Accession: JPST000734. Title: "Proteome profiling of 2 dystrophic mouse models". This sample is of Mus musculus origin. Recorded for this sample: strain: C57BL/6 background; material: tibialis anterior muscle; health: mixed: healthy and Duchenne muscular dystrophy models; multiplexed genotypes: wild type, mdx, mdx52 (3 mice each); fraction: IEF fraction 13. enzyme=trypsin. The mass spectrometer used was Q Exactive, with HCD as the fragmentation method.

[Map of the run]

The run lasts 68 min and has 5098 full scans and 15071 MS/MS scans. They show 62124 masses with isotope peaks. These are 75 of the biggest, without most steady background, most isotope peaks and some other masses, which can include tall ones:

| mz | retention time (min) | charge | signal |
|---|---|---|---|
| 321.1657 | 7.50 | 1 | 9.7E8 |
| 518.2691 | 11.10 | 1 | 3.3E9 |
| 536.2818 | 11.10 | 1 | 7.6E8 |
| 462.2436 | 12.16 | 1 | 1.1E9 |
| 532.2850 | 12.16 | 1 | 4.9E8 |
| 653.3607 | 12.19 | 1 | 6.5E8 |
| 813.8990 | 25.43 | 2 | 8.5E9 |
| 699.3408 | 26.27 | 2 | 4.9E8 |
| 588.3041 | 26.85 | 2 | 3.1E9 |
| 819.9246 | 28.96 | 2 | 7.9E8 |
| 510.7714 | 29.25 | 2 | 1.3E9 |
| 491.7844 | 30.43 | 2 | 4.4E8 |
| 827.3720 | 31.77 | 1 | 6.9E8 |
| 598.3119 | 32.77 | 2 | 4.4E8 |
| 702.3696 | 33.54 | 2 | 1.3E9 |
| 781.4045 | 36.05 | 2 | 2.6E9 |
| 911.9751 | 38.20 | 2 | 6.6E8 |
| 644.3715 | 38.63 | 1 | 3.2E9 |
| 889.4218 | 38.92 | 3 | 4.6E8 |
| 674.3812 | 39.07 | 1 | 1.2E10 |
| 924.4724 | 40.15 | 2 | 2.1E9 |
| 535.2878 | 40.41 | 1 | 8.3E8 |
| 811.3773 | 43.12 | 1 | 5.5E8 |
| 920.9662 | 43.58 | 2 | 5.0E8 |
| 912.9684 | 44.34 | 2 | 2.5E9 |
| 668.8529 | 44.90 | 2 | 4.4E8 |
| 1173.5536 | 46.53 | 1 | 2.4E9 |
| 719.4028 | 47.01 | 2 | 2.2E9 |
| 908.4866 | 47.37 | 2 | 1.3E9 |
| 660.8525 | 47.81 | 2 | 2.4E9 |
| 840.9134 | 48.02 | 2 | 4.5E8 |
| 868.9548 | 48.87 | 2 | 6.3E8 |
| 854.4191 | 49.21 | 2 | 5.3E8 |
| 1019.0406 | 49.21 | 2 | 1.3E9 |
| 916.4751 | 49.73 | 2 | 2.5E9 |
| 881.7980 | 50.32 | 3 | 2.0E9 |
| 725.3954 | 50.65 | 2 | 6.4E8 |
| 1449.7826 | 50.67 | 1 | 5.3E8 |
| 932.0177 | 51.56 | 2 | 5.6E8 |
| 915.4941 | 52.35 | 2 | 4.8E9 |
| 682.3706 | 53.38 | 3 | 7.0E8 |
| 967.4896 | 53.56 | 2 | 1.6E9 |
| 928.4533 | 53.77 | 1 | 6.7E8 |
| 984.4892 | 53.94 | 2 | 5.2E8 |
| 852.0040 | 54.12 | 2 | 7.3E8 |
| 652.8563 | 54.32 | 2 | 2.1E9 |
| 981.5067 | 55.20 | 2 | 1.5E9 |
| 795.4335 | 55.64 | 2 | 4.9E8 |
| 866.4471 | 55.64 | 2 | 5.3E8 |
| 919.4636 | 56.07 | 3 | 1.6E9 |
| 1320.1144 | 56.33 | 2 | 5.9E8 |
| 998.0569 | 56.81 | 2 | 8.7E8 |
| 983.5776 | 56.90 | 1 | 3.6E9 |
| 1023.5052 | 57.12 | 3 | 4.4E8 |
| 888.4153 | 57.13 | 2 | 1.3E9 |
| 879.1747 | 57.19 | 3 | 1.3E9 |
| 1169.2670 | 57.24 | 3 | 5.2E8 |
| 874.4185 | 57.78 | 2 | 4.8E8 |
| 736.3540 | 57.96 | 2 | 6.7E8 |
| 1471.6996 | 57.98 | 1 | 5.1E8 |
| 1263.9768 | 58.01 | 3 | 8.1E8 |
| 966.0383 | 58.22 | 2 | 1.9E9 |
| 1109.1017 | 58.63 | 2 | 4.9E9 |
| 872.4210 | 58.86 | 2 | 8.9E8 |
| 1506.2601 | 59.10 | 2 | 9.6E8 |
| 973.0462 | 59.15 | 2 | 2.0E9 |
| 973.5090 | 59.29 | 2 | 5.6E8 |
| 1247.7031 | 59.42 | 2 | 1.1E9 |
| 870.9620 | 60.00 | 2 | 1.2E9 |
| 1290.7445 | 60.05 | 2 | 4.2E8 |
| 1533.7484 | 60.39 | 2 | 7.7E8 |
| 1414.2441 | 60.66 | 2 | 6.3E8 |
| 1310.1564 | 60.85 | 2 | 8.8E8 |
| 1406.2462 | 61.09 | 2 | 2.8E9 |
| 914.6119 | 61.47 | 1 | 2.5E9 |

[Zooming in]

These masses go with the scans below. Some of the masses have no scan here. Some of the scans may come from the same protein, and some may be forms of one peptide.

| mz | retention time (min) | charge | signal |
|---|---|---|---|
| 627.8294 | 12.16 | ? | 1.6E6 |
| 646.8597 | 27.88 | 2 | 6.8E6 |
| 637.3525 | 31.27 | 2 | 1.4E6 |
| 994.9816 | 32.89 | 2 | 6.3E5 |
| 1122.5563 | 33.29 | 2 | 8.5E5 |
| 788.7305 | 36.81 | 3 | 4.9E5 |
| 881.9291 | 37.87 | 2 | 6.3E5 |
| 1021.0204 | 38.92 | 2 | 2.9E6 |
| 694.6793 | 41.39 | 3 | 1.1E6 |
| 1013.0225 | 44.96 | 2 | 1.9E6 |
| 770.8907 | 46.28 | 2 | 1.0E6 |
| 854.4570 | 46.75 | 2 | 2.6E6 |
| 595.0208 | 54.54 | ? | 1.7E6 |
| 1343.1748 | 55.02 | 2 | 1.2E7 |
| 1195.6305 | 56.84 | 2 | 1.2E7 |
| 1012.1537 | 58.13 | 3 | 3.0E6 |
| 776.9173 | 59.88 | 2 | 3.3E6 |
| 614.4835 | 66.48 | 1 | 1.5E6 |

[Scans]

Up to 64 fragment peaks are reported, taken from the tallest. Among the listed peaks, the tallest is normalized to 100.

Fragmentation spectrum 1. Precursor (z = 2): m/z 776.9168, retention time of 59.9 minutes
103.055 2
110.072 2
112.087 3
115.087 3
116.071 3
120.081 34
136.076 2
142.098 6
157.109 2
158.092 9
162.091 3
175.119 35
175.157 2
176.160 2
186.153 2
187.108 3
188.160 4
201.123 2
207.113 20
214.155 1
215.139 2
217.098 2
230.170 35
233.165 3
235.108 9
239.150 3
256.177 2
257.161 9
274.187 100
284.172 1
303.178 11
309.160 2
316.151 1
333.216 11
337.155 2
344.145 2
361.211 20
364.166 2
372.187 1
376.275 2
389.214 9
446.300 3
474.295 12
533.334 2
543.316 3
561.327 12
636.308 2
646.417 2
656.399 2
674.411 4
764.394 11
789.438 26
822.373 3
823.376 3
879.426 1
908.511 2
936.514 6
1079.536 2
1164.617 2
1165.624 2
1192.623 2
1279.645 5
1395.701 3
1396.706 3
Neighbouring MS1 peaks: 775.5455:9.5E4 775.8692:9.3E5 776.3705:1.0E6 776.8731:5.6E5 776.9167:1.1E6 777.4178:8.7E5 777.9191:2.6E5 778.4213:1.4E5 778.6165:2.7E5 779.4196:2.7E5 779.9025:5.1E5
Proposed sequence: (+229.16)-MLSLDFLDDVR
Certainty: firm
Source protein: Signal peptidase complex catalytic subunit SEC11A (Sec11a, Q9R0P6)
Peak identities: immonium R-NH3 = 112.087, immonium F = 120.081, y1-H2O = 157.109, y1-NH3 = 158.092, y1 = 175.119, internal-LS = 201.123, intact tag = 230.170, y2-H2O = 256.177, y2-NH3 = 257.161, y2 = 274.187, internal-SLD = 316.151, a1 = 333.216, internal-LDD = 344.145, b1 = 361.211, y3-NH3 = 372.187, y3 = 389.214, a2 = 446.300, b2 = 474.295, a3 = 533.334, b3-H2O = 543.316, b3 = 561.327, a4 = 646.417, b4-H2O = 656.399, b4 = 674.411, y6 = 764.394, b5 = 789.438, y7 = 879.426, a6 = 908.511, b6 = 936.514, y9 = 1079.536, b8 = 1164.617, b8 isotope = 1165.624, y10 = 1192.623, b9 = 1279.645

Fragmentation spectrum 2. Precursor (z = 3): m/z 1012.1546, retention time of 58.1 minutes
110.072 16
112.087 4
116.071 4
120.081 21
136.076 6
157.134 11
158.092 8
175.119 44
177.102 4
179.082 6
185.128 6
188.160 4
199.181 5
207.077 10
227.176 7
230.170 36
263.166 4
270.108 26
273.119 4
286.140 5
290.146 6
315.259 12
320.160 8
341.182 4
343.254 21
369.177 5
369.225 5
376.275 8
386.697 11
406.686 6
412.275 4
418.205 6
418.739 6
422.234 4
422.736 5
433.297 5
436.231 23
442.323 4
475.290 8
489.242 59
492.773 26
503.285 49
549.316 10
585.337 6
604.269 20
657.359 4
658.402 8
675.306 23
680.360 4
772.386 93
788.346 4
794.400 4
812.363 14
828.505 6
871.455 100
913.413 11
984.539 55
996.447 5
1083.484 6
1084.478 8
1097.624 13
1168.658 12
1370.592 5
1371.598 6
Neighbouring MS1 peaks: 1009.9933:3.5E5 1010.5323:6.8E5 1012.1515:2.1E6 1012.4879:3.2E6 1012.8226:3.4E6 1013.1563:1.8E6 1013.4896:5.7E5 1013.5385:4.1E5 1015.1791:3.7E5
Proposed sequence: (+229.16)-LC(+57.02)PGDVILAIDGFGTESM(+15.99)THADAQDR
Certainty: firm
Source protein: PDZ and LIM domain protein 3 (Pdlim3, O70209)
Peak identities: immonium H = 110.072, immonium R-NH3 = 112.087, immonium F = 120.081, internal-LA-CO = 157.134, y1-NH3 = 158.092, y1 = 175.119, internal-LA = 185.128, internal-IL-CO = 199.181, internal-IL = 227.176, intact tag = 230.170, internal-PGD = 270.108, y2-NH3 = 273.119, internal-IDG = 286.140, y2 = 290.146, a1 = 315.259, b1 = 343.254, internal-PGDV = 369.177, y7++ = 406.686, y3 = 418.205, a2 = 475.290, y4 = 489.242, b2 = 503.285, y5 = 604.269, b4 = 657.359, y6 = 675.306, b5 = 772.386, y7 = 812.363, b6 = 871.455, y8 = 913.413, b7 = 984.539, y9-CH4SO = 996.447, y10-CH4SO = 1083.484, y10-CH4SO isotope = 1084.478, b8 = 1097.624, b9 = 1168.658, y13-CH4SO = 1370.592, y13-CH4SO isotope = 1371.598

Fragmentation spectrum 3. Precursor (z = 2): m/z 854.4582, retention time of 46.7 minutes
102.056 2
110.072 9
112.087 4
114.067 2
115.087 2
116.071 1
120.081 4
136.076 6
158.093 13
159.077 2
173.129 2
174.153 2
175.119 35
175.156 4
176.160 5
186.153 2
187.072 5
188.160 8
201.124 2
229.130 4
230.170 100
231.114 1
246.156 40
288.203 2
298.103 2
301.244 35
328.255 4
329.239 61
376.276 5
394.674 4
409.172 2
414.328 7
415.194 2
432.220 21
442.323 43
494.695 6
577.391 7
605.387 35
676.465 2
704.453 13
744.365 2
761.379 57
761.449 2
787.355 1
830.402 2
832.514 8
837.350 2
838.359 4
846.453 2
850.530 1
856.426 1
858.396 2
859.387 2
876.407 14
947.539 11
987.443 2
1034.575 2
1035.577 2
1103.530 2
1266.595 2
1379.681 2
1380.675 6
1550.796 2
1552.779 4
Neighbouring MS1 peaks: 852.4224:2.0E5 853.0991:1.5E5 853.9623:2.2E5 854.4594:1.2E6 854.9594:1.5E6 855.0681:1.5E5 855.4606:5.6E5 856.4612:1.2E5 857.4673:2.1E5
Proposed sequence: (+229.16)-VLYVQDSLEGEAR
Certainty: firm
Source protein: Prolyl endopeptidase (Prep, Q9QUR6)
Peak identities: immonium E = 102.056, immonium R-NH3 = 112.087, immonium Y = 136.076, y1-NH3 = 158.093, internal-EG-CO = 159.077, internal-SL-CO = 173.129, y1 = 175.119, internal-EG = 187.072, internal-SL = 201.124, y2-NH3 = 229.130, intact tag = 230.170, y2 = 246.156, a1 = 301.244, b1 = 329.239, a2 = 414.328, y4-NH3 = 415.194, y4 = 432.220, b2 = 442.323, a3 = 577.391, b3 = 605.387, a4 = 676.465, b4 = 704.453, y7 = 761.379, b5 = 832.514, y8-H2O = 858.396, y8-NH3 = 859.387, y8 = 876.407, b6 = 947.539, y9-NH3 = 987.443, b7 = 1034.575, b7 isotope = 1035.577, y10 = 1103.530, y11 = 1266.595, y12 = 1379.681

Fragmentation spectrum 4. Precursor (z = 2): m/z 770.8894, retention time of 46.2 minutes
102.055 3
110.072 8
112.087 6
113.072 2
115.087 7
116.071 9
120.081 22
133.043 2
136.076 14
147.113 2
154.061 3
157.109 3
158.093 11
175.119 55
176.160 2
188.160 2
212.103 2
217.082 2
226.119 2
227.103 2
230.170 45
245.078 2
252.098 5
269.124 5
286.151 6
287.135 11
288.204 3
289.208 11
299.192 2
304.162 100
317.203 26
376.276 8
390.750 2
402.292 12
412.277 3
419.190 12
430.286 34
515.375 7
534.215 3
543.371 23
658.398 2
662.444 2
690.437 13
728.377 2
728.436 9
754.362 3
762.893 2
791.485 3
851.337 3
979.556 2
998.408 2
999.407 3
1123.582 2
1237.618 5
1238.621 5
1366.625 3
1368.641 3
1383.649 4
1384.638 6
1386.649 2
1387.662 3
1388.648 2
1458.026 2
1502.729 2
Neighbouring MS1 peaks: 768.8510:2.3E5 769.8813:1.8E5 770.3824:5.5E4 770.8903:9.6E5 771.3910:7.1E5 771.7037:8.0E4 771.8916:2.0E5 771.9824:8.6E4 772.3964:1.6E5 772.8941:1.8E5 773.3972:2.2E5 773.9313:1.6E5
Proposed sequence: (+229.16)-SLLFTSEDDER
Certainty: firm
Source protein: Carbonic anhydrase 7 (Ca7, Q9ERQ8)
Peak identities: immonium E = 102.055, immonium R-NH3 = 112.087, immonium F = 120.081, y1-H2O = 157.109, y1-NH3 = 158.093, y1 = 175.119, internal-SE = 217.082, intact tag = 230.170, internal-ED = 245.078, y2-H2O = 286.151, y2-NH3 = 287.135, a1 = 289.208, y2 = 304.162, b1 = 317.203, a2 = 402.292, b2-H2O = 412.277, y3 = 419.190, b2 = 430.286, a3 = 515.375, y4 = 534.215, b3 = 543.371, a4 = 662.444, b4 = 690.437, b5 = 791.485, y7 = 851.337, y8 = 998.408, y8 isotope = 999.407, b9 = 1237.618, b9 isotope = 1238.621

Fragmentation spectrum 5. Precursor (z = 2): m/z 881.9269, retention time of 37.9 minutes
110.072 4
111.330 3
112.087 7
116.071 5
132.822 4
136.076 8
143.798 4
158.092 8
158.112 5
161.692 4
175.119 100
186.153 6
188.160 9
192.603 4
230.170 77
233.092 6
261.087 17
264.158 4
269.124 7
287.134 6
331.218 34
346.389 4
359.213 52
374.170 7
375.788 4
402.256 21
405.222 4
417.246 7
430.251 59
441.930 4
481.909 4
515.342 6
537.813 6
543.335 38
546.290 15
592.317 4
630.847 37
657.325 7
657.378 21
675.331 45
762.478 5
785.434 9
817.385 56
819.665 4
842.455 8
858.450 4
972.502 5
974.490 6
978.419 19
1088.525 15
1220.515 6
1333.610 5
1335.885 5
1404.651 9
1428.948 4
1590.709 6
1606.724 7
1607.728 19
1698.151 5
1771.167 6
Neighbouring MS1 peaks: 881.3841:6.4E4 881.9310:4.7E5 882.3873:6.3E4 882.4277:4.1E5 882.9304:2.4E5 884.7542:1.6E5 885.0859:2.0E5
Proposed sequence: (+229.16)-EAINQGMDEELER
Certainty: firm
Source protein: Pyruvate dehydrogenase E1 component subunit beta, mitochondrial (Pdhb, Q9D051)
Peak identities: immonium R-NH3 = 112.087, y1-NH3 = 158.092, y1 = 175.119, intact tag = 230.170, y2-NH3 = 287.134, a1 = 331.218, b1 = 359.213, a2 = 402.256, y3 = 417.246, b2 = 430.251, a3 = 515.342, b3 = 543.335, y4 = 546.290, y5-H2O = 657.325, b4 = 657.378, y5 = 675.331, b5 = 785.434, b6 = 842.455, y8 = 978.419, b8 = 1088.525, y10 = 1220.515, y11 = 1333.610, y12 = 1404.651

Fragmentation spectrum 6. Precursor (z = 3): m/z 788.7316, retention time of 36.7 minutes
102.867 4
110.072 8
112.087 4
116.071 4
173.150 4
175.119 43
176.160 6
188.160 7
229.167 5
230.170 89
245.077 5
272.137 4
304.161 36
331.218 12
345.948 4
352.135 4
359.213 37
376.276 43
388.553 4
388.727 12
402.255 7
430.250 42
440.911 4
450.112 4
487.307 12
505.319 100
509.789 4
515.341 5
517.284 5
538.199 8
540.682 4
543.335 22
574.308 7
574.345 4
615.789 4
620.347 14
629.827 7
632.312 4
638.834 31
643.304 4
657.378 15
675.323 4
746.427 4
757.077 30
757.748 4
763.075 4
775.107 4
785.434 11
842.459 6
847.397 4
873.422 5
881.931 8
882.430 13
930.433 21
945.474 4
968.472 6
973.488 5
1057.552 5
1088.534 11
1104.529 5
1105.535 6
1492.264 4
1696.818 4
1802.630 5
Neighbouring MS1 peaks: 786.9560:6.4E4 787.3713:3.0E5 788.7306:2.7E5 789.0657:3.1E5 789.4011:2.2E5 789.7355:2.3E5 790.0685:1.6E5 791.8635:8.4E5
Relative to scan 5, the neutral mass is about 601.33 Da heavier. Recurring here: that scan's b1, b2, b3, b4, b5, b6 and b8.
Proposed sequence: (+229.16)-EAINQGMDEELERDEK(+229.16)
Certainty: firm
Source protein: Pyruvate dehydrogenase E1 component subunit beta, mitochondrial (Pdhb, Q9D051)
Peak identities: immonium R-NH3 = 112.087, intact tag = 230.170, internal-DE = 245.077, internal-RD = 272.137, a1 = 331.218, b1 = 359.213, y1 = 376.276, y4++ = 388.727, a2 = 402.255, b2 = 430.250, y2-H2O = 487.307, y2 = 505.319, y6++ = 509.789, a3 = 515.341, b3 = 543.335, y7++ = 574.308, y3 = 620.347, y8-H2O++ = 629.827, y8++ = 638.834, b4 = 657.378, b5 = 785.434, b6 = 842.459, b14++ = 930.433, b8 = 1088.534

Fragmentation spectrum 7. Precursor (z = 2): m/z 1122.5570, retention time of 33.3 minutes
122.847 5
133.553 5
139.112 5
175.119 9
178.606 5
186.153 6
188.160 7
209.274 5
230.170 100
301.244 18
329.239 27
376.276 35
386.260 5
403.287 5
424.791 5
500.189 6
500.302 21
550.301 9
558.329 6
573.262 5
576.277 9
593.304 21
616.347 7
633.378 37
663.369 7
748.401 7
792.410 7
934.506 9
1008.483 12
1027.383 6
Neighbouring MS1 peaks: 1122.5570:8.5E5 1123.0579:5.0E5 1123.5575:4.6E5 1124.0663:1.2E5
Proposed sequence: (+229.16)-VGNYETDTNSSVDQEK(+229.16)
Certainty: firm
Source protein: EH domain-binding protein 1 (Ehbp1, Q69ZW3)
Peak identities: intact tag = 230.170, a1 = 301.244, b1 = 329.239, y1 = 376.276, b2 = 386.260, b3 = 500.302, y3-NH3 = 616.347, y3 = 633.378, b4 = 663.369, y4 = 748.401, b5 = 792.410, y6 = 934.506, b7 = 1008.483

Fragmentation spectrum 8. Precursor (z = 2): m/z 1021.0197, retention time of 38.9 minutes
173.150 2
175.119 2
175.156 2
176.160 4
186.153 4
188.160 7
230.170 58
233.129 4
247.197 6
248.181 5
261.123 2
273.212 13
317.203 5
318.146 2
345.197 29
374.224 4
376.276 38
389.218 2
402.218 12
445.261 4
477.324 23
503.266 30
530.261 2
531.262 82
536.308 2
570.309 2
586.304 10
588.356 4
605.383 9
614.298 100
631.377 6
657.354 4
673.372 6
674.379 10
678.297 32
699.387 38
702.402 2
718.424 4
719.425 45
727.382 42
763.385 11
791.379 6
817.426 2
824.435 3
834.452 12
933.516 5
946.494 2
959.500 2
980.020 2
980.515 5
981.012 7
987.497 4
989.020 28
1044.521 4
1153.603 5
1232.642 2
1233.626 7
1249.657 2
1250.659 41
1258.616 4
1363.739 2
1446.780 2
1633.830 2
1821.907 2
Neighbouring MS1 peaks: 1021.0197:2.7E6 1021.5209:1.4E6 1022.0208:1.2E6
Proposed sequence: (+229.16)-DGEM(+15.99)IPYGVDNQTK(+229.16)
Certainty: firm
Source protein: Immunoglobulin-like and fibronectin type III domain-containing protein 1 (Igfn1, Q3KNY0)
Peak identities: intact tag = 230.170, internal-PY-CO = 233.129, internal-PY = 261.123, a1 = 317.203, internal-PYG = 318.146, b1 = 345.197, a2 = 374.224, y1 = 376.276, b2 = 402.218, y2 = 477.324, a3 = 503.266, b3 = 531.262, y3-NH3 = 588.356, y3 = 605.383, b4-CH4SO = 614.298, y10-H2O++ = 673.372, b4 = 678.297, y4-NH3 = 702.402, y4 = 719.425, b5-CH4SO = 727.382, a5 = 763.385, b5 = 791.379, y5-NH3 = 817.426, b6-CH4SO = 824.435, y5 = 834.452, y6 = 933.516, b7-CH4SO = 987.497, prec-CH4SO++ = 989.020, b8-CH4SO = 1044.521, y8 = 1153.603, y9-H2O = 1232.642, y9-NH3 = 1233.626, y9 = 1250.659, b10-CH4SO = 1258.616, y10 = 1363.739, y11-CH4SO = 1446.780

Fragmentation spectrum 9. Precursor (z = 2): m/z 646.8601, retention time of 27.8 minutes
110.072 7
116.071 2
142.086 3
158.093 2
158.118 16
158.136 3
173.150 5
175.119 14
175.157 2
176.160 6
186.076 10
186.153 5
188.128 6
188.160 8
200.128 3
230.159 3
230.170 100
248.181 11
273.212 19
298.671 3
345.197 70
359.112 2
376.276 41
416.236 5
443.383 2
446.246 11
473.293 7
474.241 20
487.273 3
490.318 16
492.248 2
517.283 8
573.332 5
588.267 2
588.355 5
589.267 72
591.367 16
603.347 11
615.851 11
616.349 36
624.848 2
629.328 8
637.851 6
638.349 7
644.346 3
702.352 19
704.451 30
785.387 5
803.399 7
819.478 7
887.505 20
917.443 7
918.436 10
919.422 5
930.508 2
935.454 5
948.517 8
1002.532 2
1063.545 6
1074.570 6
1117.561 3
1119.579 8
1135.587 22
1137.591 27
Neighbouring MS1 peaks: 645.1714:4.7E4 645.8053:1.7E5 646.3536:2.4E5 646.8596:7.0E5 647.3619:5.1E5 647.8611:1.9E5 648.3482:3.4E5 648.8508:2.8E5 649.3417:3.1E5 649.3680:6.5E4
Proposed sequence: (+229.16)-DEDLTNK(+229.16)
Certainty: firm
Source protein: Inhibitor of nuclear factor kappa-B kinase-interacting protein (Ikbip, Q9DBZ1)
Peak identities: intact tag = 230.170, b1 = 345.197, y1 = 376.276, a2 = 446.246, y2-NH3 = 473.293, b2 = 474.241, y2 = 490.318, b3 = 589.267, y3 = 591.367, prec-H2O++ = 637.851, prec-NH3++ = 638.349, b4 = 702.352, y4 = 704.451, b5-H2O = 785.387, b5 = 803.399, y5 = 819.478, b6 = 917.443, y6-H2O = 930.508, y6 = 948.517

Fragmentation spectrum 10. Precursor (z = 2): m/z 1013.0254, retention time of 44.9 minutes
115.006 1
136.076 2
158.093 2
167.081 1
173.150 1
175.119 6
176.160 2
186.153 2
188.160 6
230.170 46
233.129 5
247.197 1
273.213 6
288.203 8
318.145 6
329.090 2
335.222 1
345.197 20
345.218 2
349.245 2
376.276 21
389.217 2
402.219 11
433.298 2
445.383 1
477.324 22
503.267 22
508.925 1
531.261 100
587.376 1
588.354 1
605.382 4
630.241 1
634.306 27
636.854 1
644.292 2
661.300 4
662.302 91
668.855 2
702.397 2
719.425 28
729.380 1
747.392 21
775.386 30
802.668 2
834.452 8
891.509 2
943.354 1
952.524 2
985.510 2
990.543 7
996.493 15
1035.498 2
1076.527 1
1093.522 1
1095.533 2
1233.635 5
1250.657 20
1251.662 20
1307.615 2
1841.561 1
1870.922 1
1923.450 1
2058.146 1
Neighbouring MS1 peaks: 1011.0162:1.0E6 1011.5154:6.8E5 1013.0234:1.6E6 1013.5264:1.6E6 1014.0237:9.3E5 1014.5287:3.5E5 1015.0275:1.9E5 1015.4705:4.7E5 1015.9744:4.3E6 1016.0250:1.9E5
Relative to scan 8, the neutral mass is about 15.99 Da lighter. Shared peaks include that scan's b2, b3, y1, y2, y3, y4, y5 and y9. Shifted by that mass: scan 8's b4 to 662.302, b5 to 775.386.
Proposed sequence: (+229.16)-DGEMIPYGVDNQTK(+229.16)
Certainty: firm
Source protein: Immunoglobulin-like and fibronectin type III domain-containing protein 1 (Igfn1, Q3KNY0)
Peak identities: immonium Y = 136.076, intact tag = 230.170, internal-PYG = 318.145, b1 = 345.197, y1 = 376.276, b2 = 402.219, y2 = 477.324, a3 = 503.267, b3 = 531.261, y3-H2O = 587.376, y3-NH3 = 588.354, y3 = 605.382, a4 = 634.306, b4-H2O = 644.292, b4 = 662.302, y4-NH3 = 702.397, y4 = 719.425, a5 = 747.392, b5 = 775.386, y5 = 834.452, y7 = 990.543, b7 = 1035.498, y9-NH3 = 1233.635, y9 = 1250.657, y9 isotope = 1251.662

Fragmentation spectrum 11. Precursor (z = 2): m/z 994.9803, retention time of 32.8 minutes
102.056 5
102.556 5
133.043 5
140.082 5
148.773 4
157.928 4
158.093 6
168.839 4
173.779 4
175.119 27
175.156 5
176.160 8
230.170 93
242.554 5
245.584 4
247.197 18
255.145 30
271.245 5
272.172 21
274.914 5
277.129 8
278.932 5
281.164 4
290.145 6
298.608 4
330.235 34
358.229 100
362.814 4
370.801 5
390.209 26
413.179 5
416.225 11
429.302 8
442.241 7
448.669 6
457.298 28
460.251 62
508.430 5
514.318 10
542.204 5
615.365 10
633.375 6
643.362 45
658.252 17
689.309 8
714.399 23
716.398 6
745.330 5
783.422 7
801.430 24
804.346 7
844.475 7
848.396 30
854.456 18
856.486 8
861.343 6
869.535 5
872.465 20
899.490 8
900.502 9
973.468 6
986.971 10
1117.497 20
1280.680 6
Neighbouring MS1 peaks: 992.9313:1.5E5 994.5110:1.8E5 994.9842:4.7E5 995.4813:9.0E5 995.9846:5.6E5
Proposed sequence: (+229.16)-QVGEASAPGDC(+57.02)LDSTPR
Certainty: firm
Source protein: Rho guanine nucleotide exchange factor 12 (Arhgef12, Q8R4H2)
Peak identities: immonium E = 102.056, immonium C(cam) = 133.043, y1-NH3 = 158.093, y1 = 175.119, intact tag = 230.170, y2-NH3 = 255.145, y2 = 272.172, a1 = 330.235, b1 = 358.229, a2 = 429.302, y4-H2O = 442.241, b2 = 457.298, y4 = 460.251, b3 = 514.318, a4 = 615.365, b4 = 643.362, internal-PGDC(+57.02)LD = 658.252, b5 = 714.399, b6-H2O = 783.422, b6 = 801.430, a7 = 844.475, y7 = 848.396, b7-H2O = 854.456, b7 = 872.465, y10 = 1117.497

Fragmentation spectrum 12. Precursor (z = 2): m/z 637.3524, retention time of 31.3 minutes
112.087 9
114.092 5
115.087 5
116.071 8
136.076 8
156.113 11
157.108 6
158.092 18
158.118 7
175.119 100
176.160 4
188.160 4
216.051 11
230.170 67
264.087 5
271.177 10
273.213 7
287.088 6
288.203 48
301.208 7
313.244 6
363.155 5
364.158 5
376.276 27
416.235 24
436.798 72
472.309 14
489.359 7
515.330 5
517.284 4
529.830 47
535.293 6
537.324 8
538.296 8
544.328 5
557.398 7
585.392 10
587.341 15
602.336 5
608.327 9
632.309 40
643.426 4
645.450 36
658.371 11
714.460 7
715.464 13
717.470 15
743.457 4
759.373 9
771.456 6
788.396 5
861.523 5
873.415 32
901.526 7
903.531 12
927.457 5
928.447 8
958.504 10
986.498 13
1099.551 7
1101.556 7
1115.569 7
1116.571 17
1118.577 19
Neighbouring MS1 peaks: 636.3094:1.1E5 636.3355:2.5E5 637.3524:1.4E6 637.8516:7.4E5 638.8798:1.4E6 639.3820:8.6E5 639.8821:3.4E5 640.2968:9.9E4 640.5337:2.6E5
Proposed sequence: (+229.16)-DADK(+100.02)NIIR
Certainty: good
Source protein: Isoleucine--tRNA ligase, cytoplasmic (Iars1, Q8BU30)
Peak identities: immonium R-NH3 = 112.087, y1-H2O = 157.108, y1-NH3 = 158.092, y1 = 175.119, intact tag = 230.170, y2-NH3 = 271.177, y2 = 288.203, b2 = 416.235, y4 = 515.330, b4 = 759.373, b5 = 873.415, a6 = 958.504, b6 = 986.498

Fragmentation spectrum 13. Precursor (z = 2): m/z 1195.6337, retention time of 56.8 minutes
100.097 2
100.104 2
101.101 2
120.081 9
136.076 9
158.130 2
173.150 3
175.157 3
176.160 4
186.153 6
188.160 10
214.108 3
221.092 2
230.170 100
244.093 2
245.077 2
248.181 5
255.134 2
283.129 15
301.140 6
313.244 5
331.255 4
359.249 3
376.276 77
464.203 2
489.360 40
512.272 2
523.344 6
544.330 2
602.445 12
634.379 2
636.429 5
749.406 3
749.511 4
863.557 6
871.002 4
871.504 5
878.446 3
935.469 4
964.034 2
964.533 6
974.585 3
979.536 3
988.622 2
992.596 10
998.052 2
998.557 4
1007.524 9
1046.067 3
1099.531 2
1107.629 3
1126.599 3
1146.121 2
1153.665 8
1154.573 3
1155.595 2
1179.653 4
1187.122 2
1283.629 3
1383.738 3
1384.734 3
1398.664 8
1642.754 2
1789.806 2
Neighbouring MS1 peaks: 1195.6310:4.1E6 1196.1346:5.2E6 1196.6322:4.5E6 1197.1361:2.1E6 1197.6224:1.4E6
Proposed sequence: (+229.16)-SIYGEK(+100.02)FEDENFILK(+229.16)
Certainty: good
Source protein: Peptidyl-prolyl cis-trans isomerase A (Ppia, P17742)
Peak identities: immonium F = 120.081, immonium Y = 136.076, internal-YG = 221.092, intact tag = 230.170, internal-EN = 244.093, internal-ED = 245.077, y1-NH3 = 359.249, y1 = 376.276, y2 = 489.360, y3 = 602.445, y4 = 749.511, y5 = 863.557, y6-H2O = 974.585, a6 = 979.536, y6 = 992.596, b6 = 1007.524, y7 = 1107.629, prec-NH3++ = 1187.122, b8 = 1283.629, y9 = 1383.738, y9 isotope = 1384.734, b9 = 1398.664

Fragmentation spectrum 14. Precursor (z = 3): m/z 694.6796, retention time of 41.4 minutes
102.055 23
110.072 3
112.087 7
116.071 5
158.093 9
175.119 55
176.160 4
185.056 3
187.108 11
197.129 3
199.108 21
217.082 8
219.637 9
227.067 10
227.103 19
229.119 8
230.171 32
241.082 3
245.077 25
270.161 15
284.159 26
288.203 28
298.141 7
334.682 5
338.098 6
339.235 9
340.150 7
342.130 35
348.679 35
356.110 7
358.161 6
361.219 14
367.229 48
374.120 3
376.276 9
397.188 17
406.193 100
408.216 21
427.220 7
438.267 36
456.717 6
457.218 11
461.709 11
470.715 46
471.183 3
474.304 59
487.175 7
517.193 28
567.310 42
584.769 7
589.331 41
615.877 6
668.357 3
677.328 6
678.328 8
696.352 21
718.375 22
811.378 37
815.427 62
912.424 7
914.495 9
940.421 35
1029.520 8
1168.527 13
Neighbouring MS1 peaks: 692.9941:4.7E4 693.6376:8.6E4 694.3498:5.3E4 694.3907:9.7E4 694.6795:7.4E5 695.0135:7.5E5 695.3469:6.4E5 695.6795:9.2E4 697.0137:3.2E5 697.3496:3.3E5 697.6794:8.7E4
Proposed sequence: (+229.16)-HAEEDELDVPEDISVR
Certainty: firm
Source protein: Fibronectin type III domain-containing protein 1 (Fndc1, A0A6I8MWX0)
Peak identities: immonium E = 102.055, immonium H = 110.072, immonium R-NH3 = 112.087, y1-NH3 = 158.093, y1 = 175.119, internal-SV = 187.108, internal-VP = 197.129, internal-PE-CO = 199.108, internal-ED-CO = 217.082, b2++ = 219.637, internal-ED-H2O = 227.067, internal-PE = 227.103, internal-LD = 229.119, intact tag = 230.171, internal-ED = 245.077, b3++ = 284.159, a1 = 339.235, internal-DEL-H2O = 340.150, internal-PED = 342.130, b4++ = 348.679, internal-EED-H2O = 356.110, internal-DEL = 358.161, y3 = 361.219, b1 = 367.229, internal-EED = 374.120, b5-H2O++ = 397.188, b5++ = 406.193, y7++ = 408.216, b2 = 438.267, b6-H2O++ = 461.709, b6++ = 470.715, y4 = 474.304, b3 = 567.310, b8++ = 584.769, y5 = 589.331, a4 = 668.357, b4 = 696.352, y6 = 718.375, b5 = 811.378, y7 = 815.427, a6 = 912.424, y8 = 914.495, b6 = 940.421, y9 = 1029.520, b8 = 1168.527

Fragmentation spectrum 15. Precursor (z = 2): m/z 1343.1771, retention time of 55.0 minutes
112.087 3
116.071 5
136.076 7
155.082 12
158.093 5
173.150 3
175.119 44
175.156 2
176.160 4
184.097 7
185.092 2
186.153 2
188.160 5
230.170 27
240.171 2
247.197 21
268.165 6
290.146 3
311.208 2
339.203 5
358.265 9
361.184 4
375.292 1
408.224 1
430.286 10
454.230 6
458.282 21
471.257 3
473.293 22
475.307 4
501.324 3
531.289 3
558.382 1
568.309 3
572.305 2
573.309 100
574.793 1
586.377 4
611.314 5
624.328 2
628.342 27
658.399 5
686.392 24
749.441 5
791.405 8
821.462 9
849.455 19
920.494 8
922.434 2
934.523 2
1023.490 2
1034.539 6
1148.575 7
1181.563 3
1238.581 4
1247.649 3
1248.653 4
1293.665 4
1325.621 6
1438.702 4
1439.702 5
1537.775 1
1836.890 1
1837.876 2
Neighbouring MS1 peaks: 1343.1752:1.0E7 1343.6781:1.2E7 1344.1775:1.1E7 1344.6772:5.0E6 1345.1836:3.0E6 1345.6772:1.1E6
Proposed sequence: (+229.16)-K(+100.02)DLYANNVLSGGTTMYPGIADR
Certainty: good
Source protein: Actin, aortic smooth muscle (Acta2, P62737) (or a close relative)
Peak identities: immonium R-NH3 = 112.087, immonium Y = 136.076, internal-PG = 155.082, y1-NH3 = 158.093, y1 = 175.119, intact tag = 230.170, internal-PGI = 268.165, y2 = 290.146, internal-PGIA = 339.203, y3 = 361.184, a1 = 430.286, internal-PGIAD = 454.230, b1 = 458.282, y5 = 531.289, b2 = 573.309, y6-NH3 = 611.314, y6 = 628.342, a3 = 658.399, b3 = 686.392, y7 = 791.405, a4 = 821.462, b4 = 849.455, b5 = 920.494, y9 = 1023.490, b6 = 1034.539, b7 = 1148.575, y11 = 1181.563, y12 = 1238.581, b8 = 1247.649, b8 isotope = 1248.653, y13 = 1325.621, y14 = 1438.702, y14 isotope = 1439.702, y15 = 1537.775, y18 = 1836.890

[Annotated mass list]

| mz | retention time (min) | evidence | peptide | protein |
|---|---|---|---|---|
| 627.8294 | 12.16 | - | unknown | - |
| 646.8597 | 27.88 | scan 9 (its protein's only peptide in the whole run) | (+229.16)-DEDLTNK(+229.16) | Ikbip (rests on one peptide) |
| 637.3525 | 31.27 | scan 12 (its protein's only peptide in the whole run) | (+229.16)-DADK(+100.02)NIIR | Iars1 (rests on one peptide) |
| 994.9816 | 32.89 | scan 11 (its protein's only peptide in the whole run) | (+229.16)-QVGEASAPGDC(+57.02)LDSTPR | Arhgef12 (rests on one peptide) |
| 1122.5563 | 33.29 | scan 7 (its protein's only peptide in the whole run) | (+229.16)-VGNYETDTNSSVDQEK(+229.16) | Ehbp1 (rests on one peptide) |
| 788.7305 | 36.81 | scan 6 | (+229.16)-EAINQGMDEELERDEK(+229.16) | Pdhb |
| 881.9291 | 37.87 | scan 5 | (+229.16)-EAINQGMDEELER | Pdhb |
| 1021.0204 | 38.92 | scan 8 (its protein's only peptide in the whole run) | (+229.16)-DGEM(+15.99)IPYGVDNQTK(+229.16) | Igfn1 (rests on one peptide) |
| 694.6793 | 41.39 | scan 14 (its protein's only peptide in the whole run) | (+229.16)-HAEEDELDVPEDISVR | Fndc1 (rests on one peptide) |
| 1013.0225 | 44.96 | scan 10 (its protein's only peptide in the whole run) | (+229.16)-DGEMIPYGVDNQTK(+229.16) | Igfn1 (rests on one peptide) |
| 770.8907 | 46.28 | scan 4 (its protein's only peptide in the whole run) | (+229.16)-SLLFTSEDDER | Ca7 (rests on one peptide) |
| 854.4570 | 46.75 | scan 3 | (+229.16)-VLYVQDSLEGEAR | Prep |
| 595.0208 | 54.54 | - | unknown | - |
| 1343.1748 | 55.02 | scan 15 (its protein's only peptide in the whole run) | (+229.16)-K(+100.02)DLYANNVLSGGTTMYPGIADR | Acta2 (or a close relative) (rests on one peptide) |
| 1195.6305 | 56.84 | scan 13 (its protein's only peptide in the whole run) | (+229.16)-SIYGEK(+100.02)FEDENFILK(+229.16) | Ppia (rests on one peptide) |
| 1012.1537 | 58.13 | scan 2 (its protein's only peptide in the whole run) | (+229.16)-LC(+57.02)PGDVILAIDGFGTESM(+15.99)THADAQDR | Pdlim3 (rests on one peptide) |
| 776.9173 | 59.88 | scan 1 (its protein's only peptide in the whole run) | (+229.16)-MLSLDFLDDVR | Sec11a (rests on one peptide) |
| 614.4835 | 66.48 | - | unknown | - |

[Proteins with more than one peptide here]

- Scans 5 and 6: 2 peptides of Pyruvate dehydrogenase E1 component subunit beta, mitochondrial (Pdhb, Q9D051). These scans cover residues 37-52 of its 359 residues.